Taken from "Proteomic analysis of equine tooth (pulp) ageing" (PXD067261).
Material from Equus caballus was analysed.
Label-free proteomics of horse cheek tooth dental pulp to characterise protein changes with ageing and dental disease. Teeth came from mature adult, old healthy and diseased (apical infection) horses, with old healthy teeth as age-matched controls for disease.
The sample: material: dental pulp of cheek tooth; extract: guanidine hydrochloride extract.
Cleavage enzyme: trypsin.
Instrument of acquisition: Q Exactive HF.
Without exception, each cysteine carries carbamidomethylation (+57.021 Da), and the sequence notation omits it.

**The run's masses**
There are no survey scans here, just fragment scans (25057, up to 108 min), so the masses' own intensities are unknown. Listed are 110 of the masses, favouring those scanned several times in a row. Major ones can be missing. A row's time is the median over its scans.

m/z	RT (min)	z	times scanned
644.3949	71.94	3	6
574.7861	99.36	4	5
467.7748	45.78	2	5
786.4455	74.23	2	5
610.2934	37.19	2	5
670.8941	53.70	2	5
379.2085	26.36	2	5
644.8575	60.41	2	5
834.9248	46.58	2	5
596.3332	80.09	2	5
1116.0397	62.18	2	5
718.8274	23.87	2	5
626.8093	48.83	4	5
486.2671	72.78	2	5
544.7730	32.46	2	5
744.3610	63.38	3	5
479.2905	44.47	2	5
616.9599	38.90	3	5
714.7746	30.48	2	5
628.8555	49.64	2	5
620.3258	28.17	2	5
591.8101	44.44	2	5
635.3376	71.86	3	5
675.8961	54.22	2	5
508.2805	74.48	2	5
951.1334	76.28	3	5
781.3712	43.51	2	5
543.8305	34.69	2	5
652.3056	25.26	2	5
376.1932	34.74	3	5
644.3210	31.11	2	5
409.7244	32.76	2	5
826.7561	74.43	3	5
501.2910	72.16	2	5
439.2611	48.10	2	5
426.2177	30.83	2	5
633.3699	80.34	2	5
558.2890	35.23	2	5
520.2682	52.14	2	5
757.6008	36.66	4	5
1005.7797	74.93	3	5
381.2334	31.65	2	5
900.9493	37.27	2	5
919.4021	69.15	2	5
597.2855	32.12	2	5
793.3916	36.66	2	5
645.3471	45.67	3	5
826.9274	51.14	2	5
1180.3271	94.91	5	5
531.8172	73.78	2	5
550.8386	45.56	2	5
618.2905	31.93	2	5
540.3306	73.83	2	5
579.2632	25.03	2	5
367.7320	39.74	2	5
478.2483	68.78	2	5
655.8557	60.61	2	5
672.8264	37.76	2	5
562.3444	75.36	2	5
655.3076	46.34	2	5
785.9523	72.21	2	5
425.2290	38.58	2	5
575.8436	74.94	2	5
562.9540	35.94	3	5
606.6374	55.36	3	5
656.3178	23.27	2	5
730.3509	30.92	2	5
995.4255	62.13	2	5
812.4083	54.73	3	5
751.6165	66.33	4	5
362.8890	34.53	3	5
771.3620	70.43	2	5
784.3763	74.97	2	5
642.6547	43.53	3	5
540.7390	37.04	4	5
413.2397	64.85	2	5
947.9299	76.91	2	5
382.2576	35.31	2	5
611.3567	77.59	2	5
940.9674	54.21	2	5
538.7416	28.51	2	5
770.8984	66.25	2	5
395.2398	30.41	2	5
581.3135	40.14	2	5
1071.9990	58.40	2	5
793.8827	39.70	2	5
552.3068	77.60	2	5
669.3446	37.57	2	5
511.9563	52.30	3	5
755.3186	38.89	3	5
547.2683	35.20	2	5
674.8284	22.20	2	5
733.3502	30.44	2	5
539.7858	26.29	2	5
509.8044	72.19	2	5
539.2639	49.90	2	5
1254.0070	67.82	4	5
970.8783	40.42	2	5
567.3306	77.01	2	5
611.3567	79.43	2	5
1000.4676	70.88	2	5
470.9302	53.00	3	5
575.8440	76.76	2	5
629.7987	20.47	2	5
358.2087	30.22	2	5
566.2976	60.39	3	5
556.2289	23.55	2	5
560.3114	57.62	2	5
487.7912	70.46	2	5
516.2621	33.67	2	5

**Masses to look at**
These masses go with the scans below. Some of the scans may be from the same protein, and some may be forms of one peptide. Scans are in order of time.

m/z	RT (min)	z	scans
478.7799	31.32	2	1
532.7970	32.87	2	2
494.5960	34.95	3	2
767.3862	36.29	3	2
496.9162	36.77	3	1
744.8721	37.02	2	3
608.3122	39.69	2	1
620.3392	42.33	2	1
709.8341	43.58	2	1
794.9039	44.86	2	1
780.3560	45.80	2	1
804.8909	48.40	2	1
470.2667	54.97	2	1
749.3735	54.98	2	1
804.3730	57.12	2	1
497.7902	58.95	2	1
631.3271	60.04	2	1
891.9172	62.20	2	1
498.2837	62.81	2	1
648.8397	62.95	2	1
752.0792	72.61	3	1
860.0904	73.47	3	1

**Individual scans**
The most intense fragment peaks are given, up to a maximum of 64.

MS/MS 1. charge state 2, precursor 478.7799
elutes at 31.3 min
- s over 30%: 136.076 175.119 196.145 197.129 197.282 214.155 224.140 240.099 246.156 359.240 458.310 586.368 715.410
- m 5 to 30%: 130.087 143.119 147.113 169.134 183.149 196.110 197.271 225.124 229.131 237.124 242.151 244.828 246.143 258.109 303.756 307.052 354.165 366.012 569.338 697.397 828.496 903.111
Matched peaks: {"175.12": "y1 +R", "246.16": "y2 +A", "359.24": "y3 +I", "458.31": "y4 +V", "586.37": "y5 +Q", "715.41": "y6 +E", "828.50": "y7 +L", "242.15": "b2 +QL", "229.13": "y2-NH3", "569.34": "y5-NH3", "697.40": "y6-H2O", "224.14": "b2-H2O", "225.12": "b2-NH3", "354.17": "b3-NH3", "214.16": "a2", "240.10": "internal EQ-H2O", "258.11": "internal EQ"}
Putative peptide: QLEQVIAR, 99%
From: Fibrinogen alpha chain (FGA, A0A3Q2HTG2)

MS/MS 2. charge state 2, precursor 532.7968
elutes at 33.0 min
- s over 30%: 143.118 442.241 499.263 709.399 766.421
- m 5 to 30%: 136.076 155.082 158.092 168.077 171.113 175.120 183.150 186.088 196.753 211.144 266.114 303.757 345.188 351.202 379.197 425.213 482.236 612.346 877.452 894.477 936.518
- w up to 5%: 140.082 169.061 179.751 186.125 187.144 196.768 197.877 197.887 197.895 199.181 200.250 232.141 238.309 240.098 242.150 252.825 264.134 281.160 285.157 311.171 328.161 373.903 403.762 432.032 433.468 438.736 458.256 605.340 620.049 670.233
Matched peaks: {"175.12": "y1 +R", "232.14": "y2 +G", "345.19": "y3 +P[+15.9949]", "442.24": "y4 +P", "499.26": "y5 +G", "612.35": "y6 +L", "709.40": "y7 +P", "766.42": "y8 +G", "894.48": "y9 +Q", "171.11": "b2 +GL", "158.09": "y1-NH3", "328.16": "y3-NH3", "425.21": "y4-NH3", "482.24": "y5-NH3", "877.45": "y9-NH3", "281.16": "b3-H2O", "605.34": "b7-H2O", "143.12": "a2", "155.08": "internal GP", "183.15": "internal PL-CO", "186.09": "internal QG", "211.14": "internal PL", "242.15": "internal LQ"}
Putative peptide: GLQGPLGPP[+15.9949]GR, 75% or anything else, 25%
From: Collagen type V alpha 3 chain (COL5A3, A0A9L0S3F4), if the peptide is right

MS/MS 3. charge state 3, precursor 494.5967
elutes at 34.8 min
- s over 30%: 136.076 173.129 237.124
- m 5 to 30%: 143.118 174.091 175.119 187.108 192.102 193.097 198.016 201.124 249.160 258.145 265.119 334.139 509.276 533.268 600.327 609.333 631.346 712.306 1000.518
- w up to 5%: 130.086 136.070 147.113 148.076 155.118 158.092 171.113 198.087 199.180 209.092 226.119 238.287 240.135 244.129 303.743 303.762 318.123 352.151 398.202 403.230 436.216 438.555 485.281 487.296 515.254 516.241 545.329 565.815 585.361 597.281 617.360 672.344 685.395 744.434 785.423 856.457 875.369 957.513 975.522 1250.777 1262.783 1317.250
Matched peaks: {"175.12": "y1 +R", "436.22": "y4 +SSS", "533.27": "y5 +P", "509.28": "y10++", "565.82": "y11++ +L", "609.33": "y12++ +S", "265.12": "b2 +TY", "352.15": "b3 +S", "158.09": "y1-NH3", "515.25": "y5-H2O", "516.24": "y5-NH3", "672.34": "y6-NH3", "785.42": "y7-NH3", "856.46": "y8-NH3", "1000.52": "y10-NH3", "600.33": "y12-H2O++", "334.14": "b3-H2O", "237.12": "a2", "143.12": "internal LG-CO", "171.11": "internal LG", "173.13": "internal SL-CO", "201.12": "internal SL", "240.14": "internal SLG-H2O", "258.15": "internal SLG", "136.08": "immonium Y"}
Putative peptide: TYSLGSALRPSSSR, 90%
From: Vimentin (VIM, F7B5C4)

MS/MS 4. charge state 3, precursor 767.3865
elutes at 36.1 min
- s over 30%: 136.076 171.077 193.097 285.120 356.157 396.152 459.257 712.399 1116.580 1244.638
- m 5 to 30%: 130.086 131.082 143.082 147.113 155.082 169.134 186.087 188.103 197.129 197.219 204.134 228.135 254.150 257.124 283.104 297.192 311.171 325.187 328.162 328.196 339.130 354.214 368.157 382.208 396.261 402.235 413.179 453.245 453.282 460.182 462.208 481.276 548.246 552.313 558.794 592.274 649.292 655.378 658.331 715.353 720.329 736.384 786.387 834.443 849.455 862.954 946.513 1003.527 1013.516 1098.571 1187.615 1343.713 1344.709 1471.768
Matched peaks: no ion series assigned
Putative peptide: unassigned

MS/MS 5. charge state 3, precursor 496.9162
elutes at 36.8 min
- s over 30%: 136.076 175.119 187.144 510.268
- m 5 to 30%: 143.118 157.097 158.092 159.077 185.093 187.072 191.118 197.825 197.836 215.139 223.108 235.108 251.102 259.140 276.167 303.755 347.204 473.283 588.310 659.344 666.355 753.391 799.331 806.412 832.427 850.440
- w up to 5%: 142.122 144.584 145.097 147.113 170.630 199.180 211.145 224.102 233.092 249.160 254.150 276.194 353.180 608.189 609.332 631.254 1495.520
Matched peaks: {"175.12": "y1 +R", "276.17": "y2 +T", "347.20": "y3 +A", "510.27": "y4 +Y", "609.33": "y5 +V", "666.36": "y6 +G", "753.39": "y7 +S", "850.44": "y8 +P", "215.14": "b2 +TL", "158.09": "y1-NH3", "259.14": "y2-NH3", "832.43": "y8-H2O", "187.14": "a2", "157.10": "internal GV", "185.09": "internal SP", "223.11": "internal YS-CO", "233.09": "internal YS-H2O", "235.11": "internal YA", "251.10": "internal YS", "136.08": "immonium Y"}
Putative peptide: TLYSSSPSGVYATR, 99%
From: Vimentin (VIM, F7B5C4)

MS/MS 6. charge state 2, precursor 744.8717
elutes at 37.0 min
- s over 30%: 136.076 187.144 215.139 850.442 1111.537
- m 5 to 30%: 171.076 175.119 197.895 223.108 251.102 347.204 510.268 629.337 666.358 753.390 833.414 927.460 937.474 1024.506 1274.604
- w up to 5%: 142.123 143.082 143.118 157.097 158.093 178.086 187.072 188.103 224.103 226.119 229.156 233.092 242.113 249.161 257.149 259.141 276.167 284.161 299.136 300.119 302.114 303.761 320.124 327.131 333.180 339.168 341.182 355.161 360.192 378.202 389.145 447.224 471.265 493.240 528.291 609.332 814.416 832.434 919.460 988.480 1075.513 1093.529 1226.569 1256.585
Same neutral mass as scan 5, at another charge and at about the same time. Recurring here: that scan's y1, y2, y3, y4, y5, y6, y7 and y8.
Matched peaks: {"175.12": "y1 +R", "276.17": "y2 +T", "347.20": "y3 +A", "510.27": "y4 +Y", "609.33": "y5 +V", "666.36": "y6 +G", "753.39": "y7 +S", "850.44": "y8 +P", "937.47": "y9 +S", "1024.51": "y10 +S", "1111.54": "y11 +S", "1274.60": "y12 +Y", "215.14": "b2 +TL", "378.20": "b3 +Y", "158.09": "y1-NH3", "259.14": "y2-NH3", "493.24": "y4-NH3", "832.43": "y8-H2O", "833.41": "y8-NH3", "919.46": "y9-H2O", "1093.53": "y11-H2O", "1256.59": "y12-H2O", "360.19": "b3-H2O", "447.22": "b4-H2O", "187.14": "a2", "157.10": "internal GV", "223.11": "internal YS-CO", "224.10": "internal PSG-H2O", "233.09": "internal YS-H2O", "242.11": "internal PSG", "251.10": "internal YS", "341.18": "internal PSGV", "136.08": "immonium Y"}
Putative peptide: TLYSSSPSGVYATR, 99%
From: Vimentin (VIM, F7B5C4)

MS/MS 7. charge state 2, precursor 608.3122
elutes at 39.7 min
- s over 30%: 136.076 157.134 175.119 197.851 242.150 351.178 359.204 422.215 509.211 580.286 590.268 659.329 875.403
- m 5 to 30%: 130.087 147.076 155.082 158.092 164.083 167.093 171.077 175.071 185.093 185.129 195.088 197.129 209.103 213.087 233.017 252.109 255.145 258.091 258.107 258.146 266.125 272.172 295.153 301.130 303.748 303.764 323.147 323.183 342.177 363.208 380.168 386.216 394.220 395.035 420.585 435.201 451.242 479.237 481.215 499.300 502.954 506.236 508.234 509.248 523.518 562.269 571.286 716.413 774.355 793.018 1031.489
Matched peaks: {"175.12": "y1 +R", "272.17": "y2 +P", "386.22": "y3 +N", "499.30": "y4 +L", "659.33": "y5 +C", "774.36": "y6 +D", "875.40": "y7 +T", "1031.49": "y9 +GV", "185.13": "b2 +AL", "242.15": "b3 +G", "158.09": "y1-NH3", "255.15": "y2-NH3", "157.13": "a2", "258.15": "internal GVT"}
Putative peptide: ALGVTDCLNPR, 99%
From: Enoyl reductase (ER) domain-containing protein (LOC100066438, A0A3Q2I076)

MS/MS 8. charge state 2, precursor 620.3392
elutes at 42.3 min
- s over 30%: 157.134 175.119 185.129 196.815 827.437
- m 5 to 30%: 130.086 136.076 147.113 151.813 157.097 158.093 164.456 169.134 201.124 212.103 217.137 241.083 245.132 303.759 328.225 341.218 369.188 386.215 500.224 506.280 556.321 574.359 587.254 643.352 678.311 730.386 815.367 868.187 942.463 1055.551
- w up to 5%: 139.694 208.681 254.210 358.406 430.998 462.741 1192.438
Matched peaks: {"175.12": "y1 +R", "386.22": "y3 +PN", "556.32": "y5 +GL", "643.35": "y6 +S", "730.39": "y7 +S", "827.44": "y8 +P", "942.46": "y9 +D", "1055.55": "y10 +I", "185.13": "b2 +AI", "158.09": "y1-NH3", "369.19": "y3-NH3", "157.13": "a2", "212.10": "internal PN"}
Putative peptide: AIIDPSSGLPNR, 99%
From: Proteasome inhibitor PI31 subunit (PSMF1, F6YY33)
Further peaks fit a co-eluting peptide: GNRGDSIDQCALVQSIK (3+), giving y1 147.11, b5 500.22, y5 574.36, b6 587.25, b8 815.37

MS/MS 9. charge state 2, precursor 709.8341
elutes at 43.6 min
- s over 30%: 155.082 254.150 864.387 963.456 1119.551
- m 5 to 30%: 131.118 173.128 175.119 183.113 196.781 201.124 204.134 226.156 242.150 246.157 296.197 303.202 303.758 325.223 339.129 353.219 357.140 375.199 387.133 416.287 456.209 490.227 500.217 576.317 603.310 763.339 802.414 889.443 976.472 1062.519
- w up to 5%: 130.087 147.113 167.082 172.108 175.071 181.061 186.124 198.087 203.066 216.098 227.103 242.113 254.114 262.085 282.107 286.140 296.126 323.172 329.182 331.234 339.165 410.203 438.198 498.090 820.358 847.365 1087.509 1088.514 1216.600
Matched peaks: {"175.12": "y1 +R", "246.16": "y2 +A", "375.20": "y3 +E", "490.23": "y4 +D", "603.31": "y5 +L", "763.34": "y6 +C", "864.39": "y7 +T", "963.46": "y8 +V", "1062.52": "y9 +V", "1119.55": "y10 +G", "1216.60": "y11 +P", "203.07": "b2 +DS", "357.14": "b4 +PG", "456.21": "b5 +V", "847.37": "y7-NH3", "282.11": "b3-H2O", "339.13": "b4-H2O", "438.20": "b5-H2O", "175.07": "a2", "155.08": "internal PG", "242.11": "internal SPG", "254.15": "internal PGV", "262.09": "internal TC", "353.22": "internal PGVV"}
Putative peptide: DSPGVVTCLDEAR, 99%
From: Ubiquitin-like modifier-activating enzyme 1 (UBA1, A0A9L0SGW6)
Further peaks fit a co-eluting peptide: LSIQSSPECIVGK (2+), giving y1 147.11, b2 201.12, y2 204.13, y3 303.20, y4 416.29, y5 576.32, y7 802.41, y8 889.44, y9 976.47

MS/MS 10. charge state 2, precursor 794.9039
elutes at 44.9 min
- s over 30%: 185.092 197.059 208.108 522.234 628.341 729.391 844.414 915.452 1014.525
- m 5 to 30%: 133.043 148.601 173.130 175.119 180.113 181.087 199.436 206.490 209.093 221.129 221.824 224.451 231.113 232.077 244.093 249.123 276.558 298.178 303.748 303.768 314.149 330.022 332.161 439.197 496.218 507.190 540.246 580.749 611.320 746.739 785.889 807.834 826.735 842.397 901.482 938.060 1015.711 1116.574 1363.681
Matched peaks: {"175.12": "y1 +R", "628.34": "y5", "729.39": "y6 +T", "844.41": "y7 +D", "915.45": "y8 +A", "1014.53": "y9 +V", "1363.68": "y12 +FTT", "611.32": "y5-NH3", "208.11": "b2-H2O", "209.09": "b2-NH3", "842.40": "b8-H2O", "785.89": "precursor-H2O++", "221.13": "internal FT-CO", "231.11": "internal FT-H2O", "244.09": "internal EN", "249.12": "internal FT"}
Putative peptide: QPFTTVADTPENLR, 99%
From: Nebulette (NEBL, A0A3Q2HJT7)

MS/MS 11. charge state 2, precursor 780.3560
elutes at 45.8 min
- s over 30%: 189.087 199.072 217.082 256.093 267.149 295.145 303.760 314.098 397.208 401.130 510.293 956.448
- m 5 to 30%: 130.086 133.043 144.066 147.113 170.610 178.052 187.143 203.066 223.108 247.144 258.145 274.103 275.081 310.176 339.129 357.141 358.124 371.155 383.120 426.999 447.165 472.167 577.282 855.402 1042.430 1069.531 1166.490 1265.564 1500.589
Matched peaks: {"147.11": "y1 +K", "310.18": "y2 +Y", "397.21": "y3 +S", "510.29": "y4 +L", "855.40": "y7 +NCA", "956.45": "y8 +T", "1069.53": "y9 +I", "217.08": "b2 +DT", "130.09": "y1-NH3", "199.07": "b2-H2O", "314.10": "b3-H2O", "401.13": "b4-H2O", "472.17": "b5-H2O", "189.09": "a2", "203.07": "internal DS", "256.09": "internal DSA-H2O", "274.10": "internal DSA", "275.08": "internal NC", "447.17": "internal TNCA", "133.04": "immonium C(cam)"}
Putative peptide: DTDSAITNCALSYK selected as M+1, 90%
From: Tenascin (TNC, A0A3Q2HD92)

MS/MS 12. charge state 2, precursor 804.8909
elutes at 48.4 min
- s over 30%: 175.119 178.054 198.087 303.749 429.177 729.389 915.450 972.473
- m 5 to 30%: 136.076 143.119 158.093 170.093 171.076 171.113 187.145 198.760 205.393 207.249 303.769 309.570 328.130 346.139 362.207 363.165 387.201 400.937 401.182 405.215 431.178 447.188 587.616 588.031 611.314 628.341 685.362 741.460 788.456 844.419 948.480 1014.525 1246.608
Matched peaks: {"175.12": "y1 +R", "628.34": "y5", "729.39": "y6 +T", "844.42": "y7 +D", "915.45": "y8 +A", "1014.53": "y9 +V", "1246.61": "y11 +TM", "363.17": "b3 +QSF", "158.09": "y1-NH3", "611.31": "y5-NH3", "198.09": "b2-H2O", "346.14": "b3-NH3", "447.19": "b4-NH3", "143.12": "internal VA-CO", "171.11": "internal VA"}
Putative peptide: QSFTMVADTPENLR, 99%
From: LIM and SH3 domain protein 1 (LASP1, A0A3Q2HWA0)

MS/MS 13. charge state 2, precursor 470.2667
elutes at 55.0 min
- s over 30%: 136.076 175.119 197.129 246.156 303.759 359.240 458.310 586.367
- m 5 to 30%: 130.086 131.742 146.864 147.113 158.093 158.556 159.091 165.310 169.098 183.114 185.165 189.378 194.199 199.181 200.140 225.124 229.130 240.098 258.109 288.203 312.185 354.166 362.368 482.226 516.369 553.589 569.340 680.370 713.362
Against scan 1, this peptide measures about 17.03 Da lighter. The peaks in common include scan 1's y1, y2, y3, y4 and y5. Moved by the same mass: that scan's b2 to 225.12.
Matched peaks: {"175.12": "y1 +R", "246.16": "y2 +A", "359.24": "y3 +I", "458.31": "y4 +V", "586.37": "y5 +Q", "225.12": "b2 +[-17.0265]-QL", "354.17": "b3 +E", "482.23": "b4 +Q", "158.09": "y1-NH3", "229.13": "y2-NH3", "569.34": "y5-NH3", "197.13": "a2", "240.10": "internal EQ-H2O", "258.11": "internal EQ"}
Putative peptide: [-17.0265]-QLEQVIAR, 99%
From: Fibrinogen alpha chain (FGA, A0A3Q2HTG2)

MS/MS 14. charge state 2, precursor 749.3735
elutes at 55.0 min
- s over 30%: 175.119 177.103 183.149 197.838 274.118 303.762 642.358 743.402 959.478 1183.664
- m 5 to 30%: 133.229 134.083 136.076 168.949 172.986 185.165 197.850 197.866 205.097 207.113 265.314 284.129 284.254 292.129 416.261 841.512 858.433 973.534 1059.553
Matched peaks: {"175.12": "y1 +R", "416.26": "y3 +LQ", "642.36": "y5 +PE", "743.40": "y6 +T", "858.43": "y7 +D", "959.48": "y8 +T", "205.10": "b2 +GF", "292.13": "b3 +S", "274.12": "b3-H2O", "177.10": "a2"}
Putative peptide: GFSFVTDTPELQR selected as M+1, 99%
From: Nebulette (NEBL, A0A3Q2HJT7)

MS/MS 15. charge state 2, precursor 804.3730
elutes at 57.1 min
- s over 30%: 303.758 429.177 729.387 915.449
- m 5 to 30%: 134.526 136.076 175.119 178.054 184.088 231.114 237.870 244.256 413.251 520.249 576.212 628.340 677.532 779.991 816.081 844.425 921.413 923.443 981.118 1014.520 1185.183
Relative to scan 12, this peptide measures about 1.04 Da lighter. The peaks in common include scan 12's y1, y5, y6, y7, y8 and y9.
Matched peaks: {"175.12": "y1 +R", "628.34": "y5", "729.39": "y6 +T", "844.43": "y7 +D", "915.45": "y8 +A", "1014.52": "y9 +V", "429.18": "b4-H2O", "576.21": "b5-H2O"}
Putative peptide: [-17.0265]-QSFTM[+15.9949]VADTPENLR, 90%
From: LIM and SH3 domain protein 1 (LASP1, A0A3Q2HWA0)

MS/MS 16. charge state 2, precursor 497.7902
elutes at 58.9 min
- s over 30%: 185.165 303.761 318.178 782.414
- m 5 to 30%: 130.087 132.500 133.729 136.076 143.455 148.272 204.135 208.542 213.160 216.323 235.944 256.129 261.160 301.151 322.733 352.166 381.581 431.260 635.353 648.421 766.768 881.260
Matched peaks: {"204.14": "y2 +GK", "318.18": "y3 +N", "431.26": "y4 +L", "635.35": "y6 +GF", "782.41": "y7 +F", "213.16": "b2 +LV", "130.09": "y1-NH3", "301.15": "y3-NH3", "185.17": "a2", "261.16": "internal FL", "352.17": "internal FGF"}
Putative peptide: LVFGFLNGK, 99%
From: Purine nucleoside phosphorylase (LOC100072592, A0A9L0SGN6)

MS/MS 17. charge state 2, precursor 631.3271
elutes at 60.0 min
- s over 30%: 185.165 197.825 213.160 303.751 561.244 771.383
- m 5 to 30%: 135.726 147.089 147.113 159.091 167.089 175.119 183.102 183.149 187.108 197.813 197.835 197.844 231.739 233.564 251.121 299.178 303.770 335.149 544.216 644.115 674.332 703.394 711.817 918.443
Matched peaks: {"175.12": "y1 +R", "335.15": "y2 +C", "561.24": "y4 +PE", "674.33": "y5 +L", "771.38": "y6 +P", "918.44": "y7 +F", "213.16": "b2 +VL", "544.22": "y4-NH3", "185.17": "a2"}
Putative peptide: VLMFPLPECR, 99%
From: Enoyl reductase (ER) domain-containing protein (LOC100066438, A0A3Q2I076)

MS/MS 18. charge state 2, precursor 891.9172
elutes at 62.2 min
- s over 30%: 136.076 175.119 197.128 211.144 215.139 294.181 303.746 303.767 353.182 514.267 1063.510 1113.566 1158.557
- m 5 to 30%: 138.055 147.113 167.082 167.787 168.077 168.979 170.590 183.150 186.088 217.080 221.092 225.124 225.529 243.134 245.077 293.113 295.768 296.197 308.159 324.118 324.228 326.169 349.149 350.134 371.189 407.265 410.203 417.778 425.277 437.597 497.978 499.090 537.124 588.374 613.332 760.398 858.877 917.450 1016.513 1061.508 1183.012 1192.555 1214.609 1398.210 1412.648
Matched peaks: {"147.11": "y1 +K", "294.18": "y2 +F", "514.27": "y4 +GY", "613.33": "y5 +V", "760.40": "y6 +F", "1063.51": "y9 +STD", "1192.56": "y10 +E", "1412.65": "y12 +GY", "243.13": "b2 +EL", "371.19": "b3 +Q", "225.12": "b2-H2O", "353.18": "b3-H2O", "410.20": "b4-H2O", "215.14": "a2", "349.15": "internal QGY", "350.13": "internal GYE", "136.08": "immonium Y"}
Putative peptide: ELQGYESTDFVGYFK, 99%
From: Scinderin (SCIN, A0A3Q2KS36)

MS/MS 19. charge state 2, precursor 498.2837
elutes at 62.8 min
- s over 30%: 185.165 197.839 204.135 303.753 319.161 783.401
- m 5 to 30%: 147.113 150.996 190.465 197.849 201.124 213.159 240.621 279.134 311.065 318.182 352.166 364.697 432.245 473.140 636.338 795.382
Against scan 16, the neutral mass is about 0.99 Da heavier. The peaks in common include scan 16's b2 and y2. Moved by the same mass: scan 16's y3 to 319.16, y4 to 432.25, y6 to 636.34, y7 to 783.40.
Matched peaks: {"147.11": "y1 +K", "204.14": "y2 +G", "319.16": "y3 +N[+0.9840]", "432.25": "y4 +L", "636.34": "y6 +GF", "783.40": "y7 +F", "213.16": "b2 +LV", "185.17": "a2", "318.18": "internal GFL", "352.17": "internal FGF"}
Putative peptide: LVFGFLN[+0.9840]GK, 99%
From: Purine nucleoside phosphorylase (LOC100072592, A0A9L0SGN6)

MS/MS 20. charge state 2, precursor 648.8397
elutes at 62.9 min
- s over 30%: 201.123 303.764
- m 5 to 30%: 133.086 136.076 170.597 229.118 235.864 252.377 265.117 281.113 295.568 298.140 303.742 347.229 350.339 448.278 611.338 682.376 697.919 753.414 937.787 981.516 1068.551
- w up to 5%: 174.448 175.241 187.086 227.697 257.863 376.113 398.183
Matched peaks: {"347.23": "y3 +SLK", "448.28": "y4 +T", "611.34": "y5 +Y", "682.38": "y6 +A", "753.41": "y7 +A", "981.52": "y9 +DL", "1068.55": "y10 +S", "229.12": "b2 +DL", "298.14": "b3-H2O", "201.12": "a2", "265.12": "internal YT", "136.08": "immonium Y"}
Putative peptide: DLSDLAAYTSLK, 99%
From: Laminin subunit alpha-5 (LAMA5, F7BXV9)

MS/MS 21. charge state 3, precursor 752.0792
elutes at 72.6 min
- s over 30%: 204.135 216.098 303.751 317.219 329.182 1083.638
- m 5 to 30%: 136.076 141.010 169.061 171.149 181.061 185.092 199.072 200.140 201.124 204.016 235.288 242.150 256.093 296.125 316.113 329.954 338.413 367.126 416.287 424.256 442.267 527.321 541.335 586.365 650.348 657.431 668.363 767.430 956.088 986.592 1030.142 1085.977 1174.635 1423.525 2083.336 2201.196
Matched peaks: {"204.14": "y2 +GK", "317.22": "y3 +L", "416.29": "y4 +V", "657.43": "y6 +LQ", "986.59": "y9 +SEL", "1083.64": "y10 +P", "216.10": "b2 +SQ", "329.18": "b3 +L", "442.27": "b4 +I", "541.34": "b5 +V", "527.32": "y5-NH3", "199.07": "b2-NH3", "424.26": "b4-H2O", "185.09": "internal PS", "242.15": "internal QL", "316.11": "internal EEG", "668.36": "internal PSELLQ"}
Putative peptide: SQLIVVEEGSEPSELLQVLGK, 99%
From: Scinderin (SCIN, A0A3Q2KS36)

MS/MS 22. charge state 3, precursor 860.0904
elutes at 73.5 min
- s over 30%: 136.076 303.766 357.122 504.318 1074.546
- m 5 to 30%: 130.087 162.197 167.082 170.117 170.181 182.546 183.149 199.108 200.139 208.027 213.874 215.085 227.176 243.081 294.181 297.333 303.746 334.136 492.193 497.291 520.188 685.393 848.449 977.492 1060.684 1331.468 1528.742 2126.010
Matched peaks: {"294.18": "y2 +FK", "504.32": "y4 +PI", "848.45": "y8", "977.49": "y9 +E", "1074.55": "y10 +P", "243.08": "b2 +[-17.0265]-QM", "357.12": "b3 +N", "520.19": "b4 +Y", "130.09": "y1-NH3", "215.09": "a2", "492.19": "a4", "199.11": "internal TP", "136.08": "immonium Y"}
Putative peptide: [-17.0265]-QMNYSTNTQIQVLPEGGETPIFK, 90%
From: Scinderin (SCIN, A0A3Q2KS36)

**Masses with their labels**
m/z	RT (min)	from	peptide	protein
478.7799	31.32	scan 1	QLEQVIAR	FGA
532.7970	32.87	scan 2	GLQGPLGPP[+15.9949]GR (uncertain)	COL5A3, if the peptide is right
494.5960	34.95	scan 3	TYSLGSALRPSSSR	VIM
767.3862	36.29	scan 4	not assigned	-
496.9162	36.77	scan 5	TLYSSSPSGVYATR	VIM
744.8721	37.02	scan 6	TLYSSSPSGVYATR	VIM
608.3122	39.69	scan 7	ALGVTDCLNPR	Enoyl reductase (ER) domain-containing protein (A0A3Q2I076)
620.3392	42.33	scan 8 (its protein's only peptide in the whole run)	AIIDPSSGLPNR	PSMF1 (rests on one peptide)
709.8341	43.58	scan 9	DSPGVVTCLDEAR	UBA1
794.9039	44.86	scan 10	QPFTTVADTPENLR	NEBL
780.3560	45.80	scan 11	DTDSAITNCALSYK selected as M+1	TNC
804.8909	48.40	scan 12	QSFTMVADTPENLR	LASP1
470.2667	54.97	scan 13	[-17.0265]-QLEQVIAR	FGA
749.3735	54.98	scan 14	GFSFVTDTPELQR selected as M+1	NEBL
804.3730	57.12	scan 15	[-17.0265]-QSFTM[+15.9949]VADTPENLR	LASP1
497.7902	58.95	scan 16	LVFGFLNGK	Purine nucleoside phosphorylase (A0A9L0SGN6)
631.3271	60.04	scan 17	VLMFPLPECR	Enoyl reductase (ER) domain-containing protein (A0A3Q2I076)
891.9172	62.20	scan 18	ELQGYESTDFVGYFK	SCIN
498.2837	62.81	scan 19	LVFGFLN[+0.9840]GK	Purine nucleoside phosphorylase (A0A9L0SGN6)
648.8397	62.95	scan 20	DLSDLAAYTSLK	LAMA5
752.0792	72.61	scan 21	SQLIVVEEGSEPSELLQVLGK	SCIN
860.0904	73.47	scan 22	[-17.0265]-QMNYSTNTQIQVLPEGGETPIFK	SCIN

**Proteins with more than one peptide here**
- Scans 3, 5 and 6: 2 peptides of Vimentin (VIM, F7B5C4). These scans cover residues 37-64 of its 471 residues.
- Scans 7 and 17: 2 peptides of Enoyl reductase (ER) domain-containing protein (LOC100066438, A0A3Q2I076). These scans cover residues 98-107 and 243-253 of its 394 residues.
- Scans 10 and 14: 2 peptides of Nebulette (NEBL, A0A3Q2HJT7). These scans cover residues 60-73 and 97-109 of its 275 residues.
- Scans 18, 21 and 22: 3 peptides of Scinderin (SCIN, A0A3Q2KS36). These scans cover residues 98-112, 206-226 and 319-341 of its 714 residues.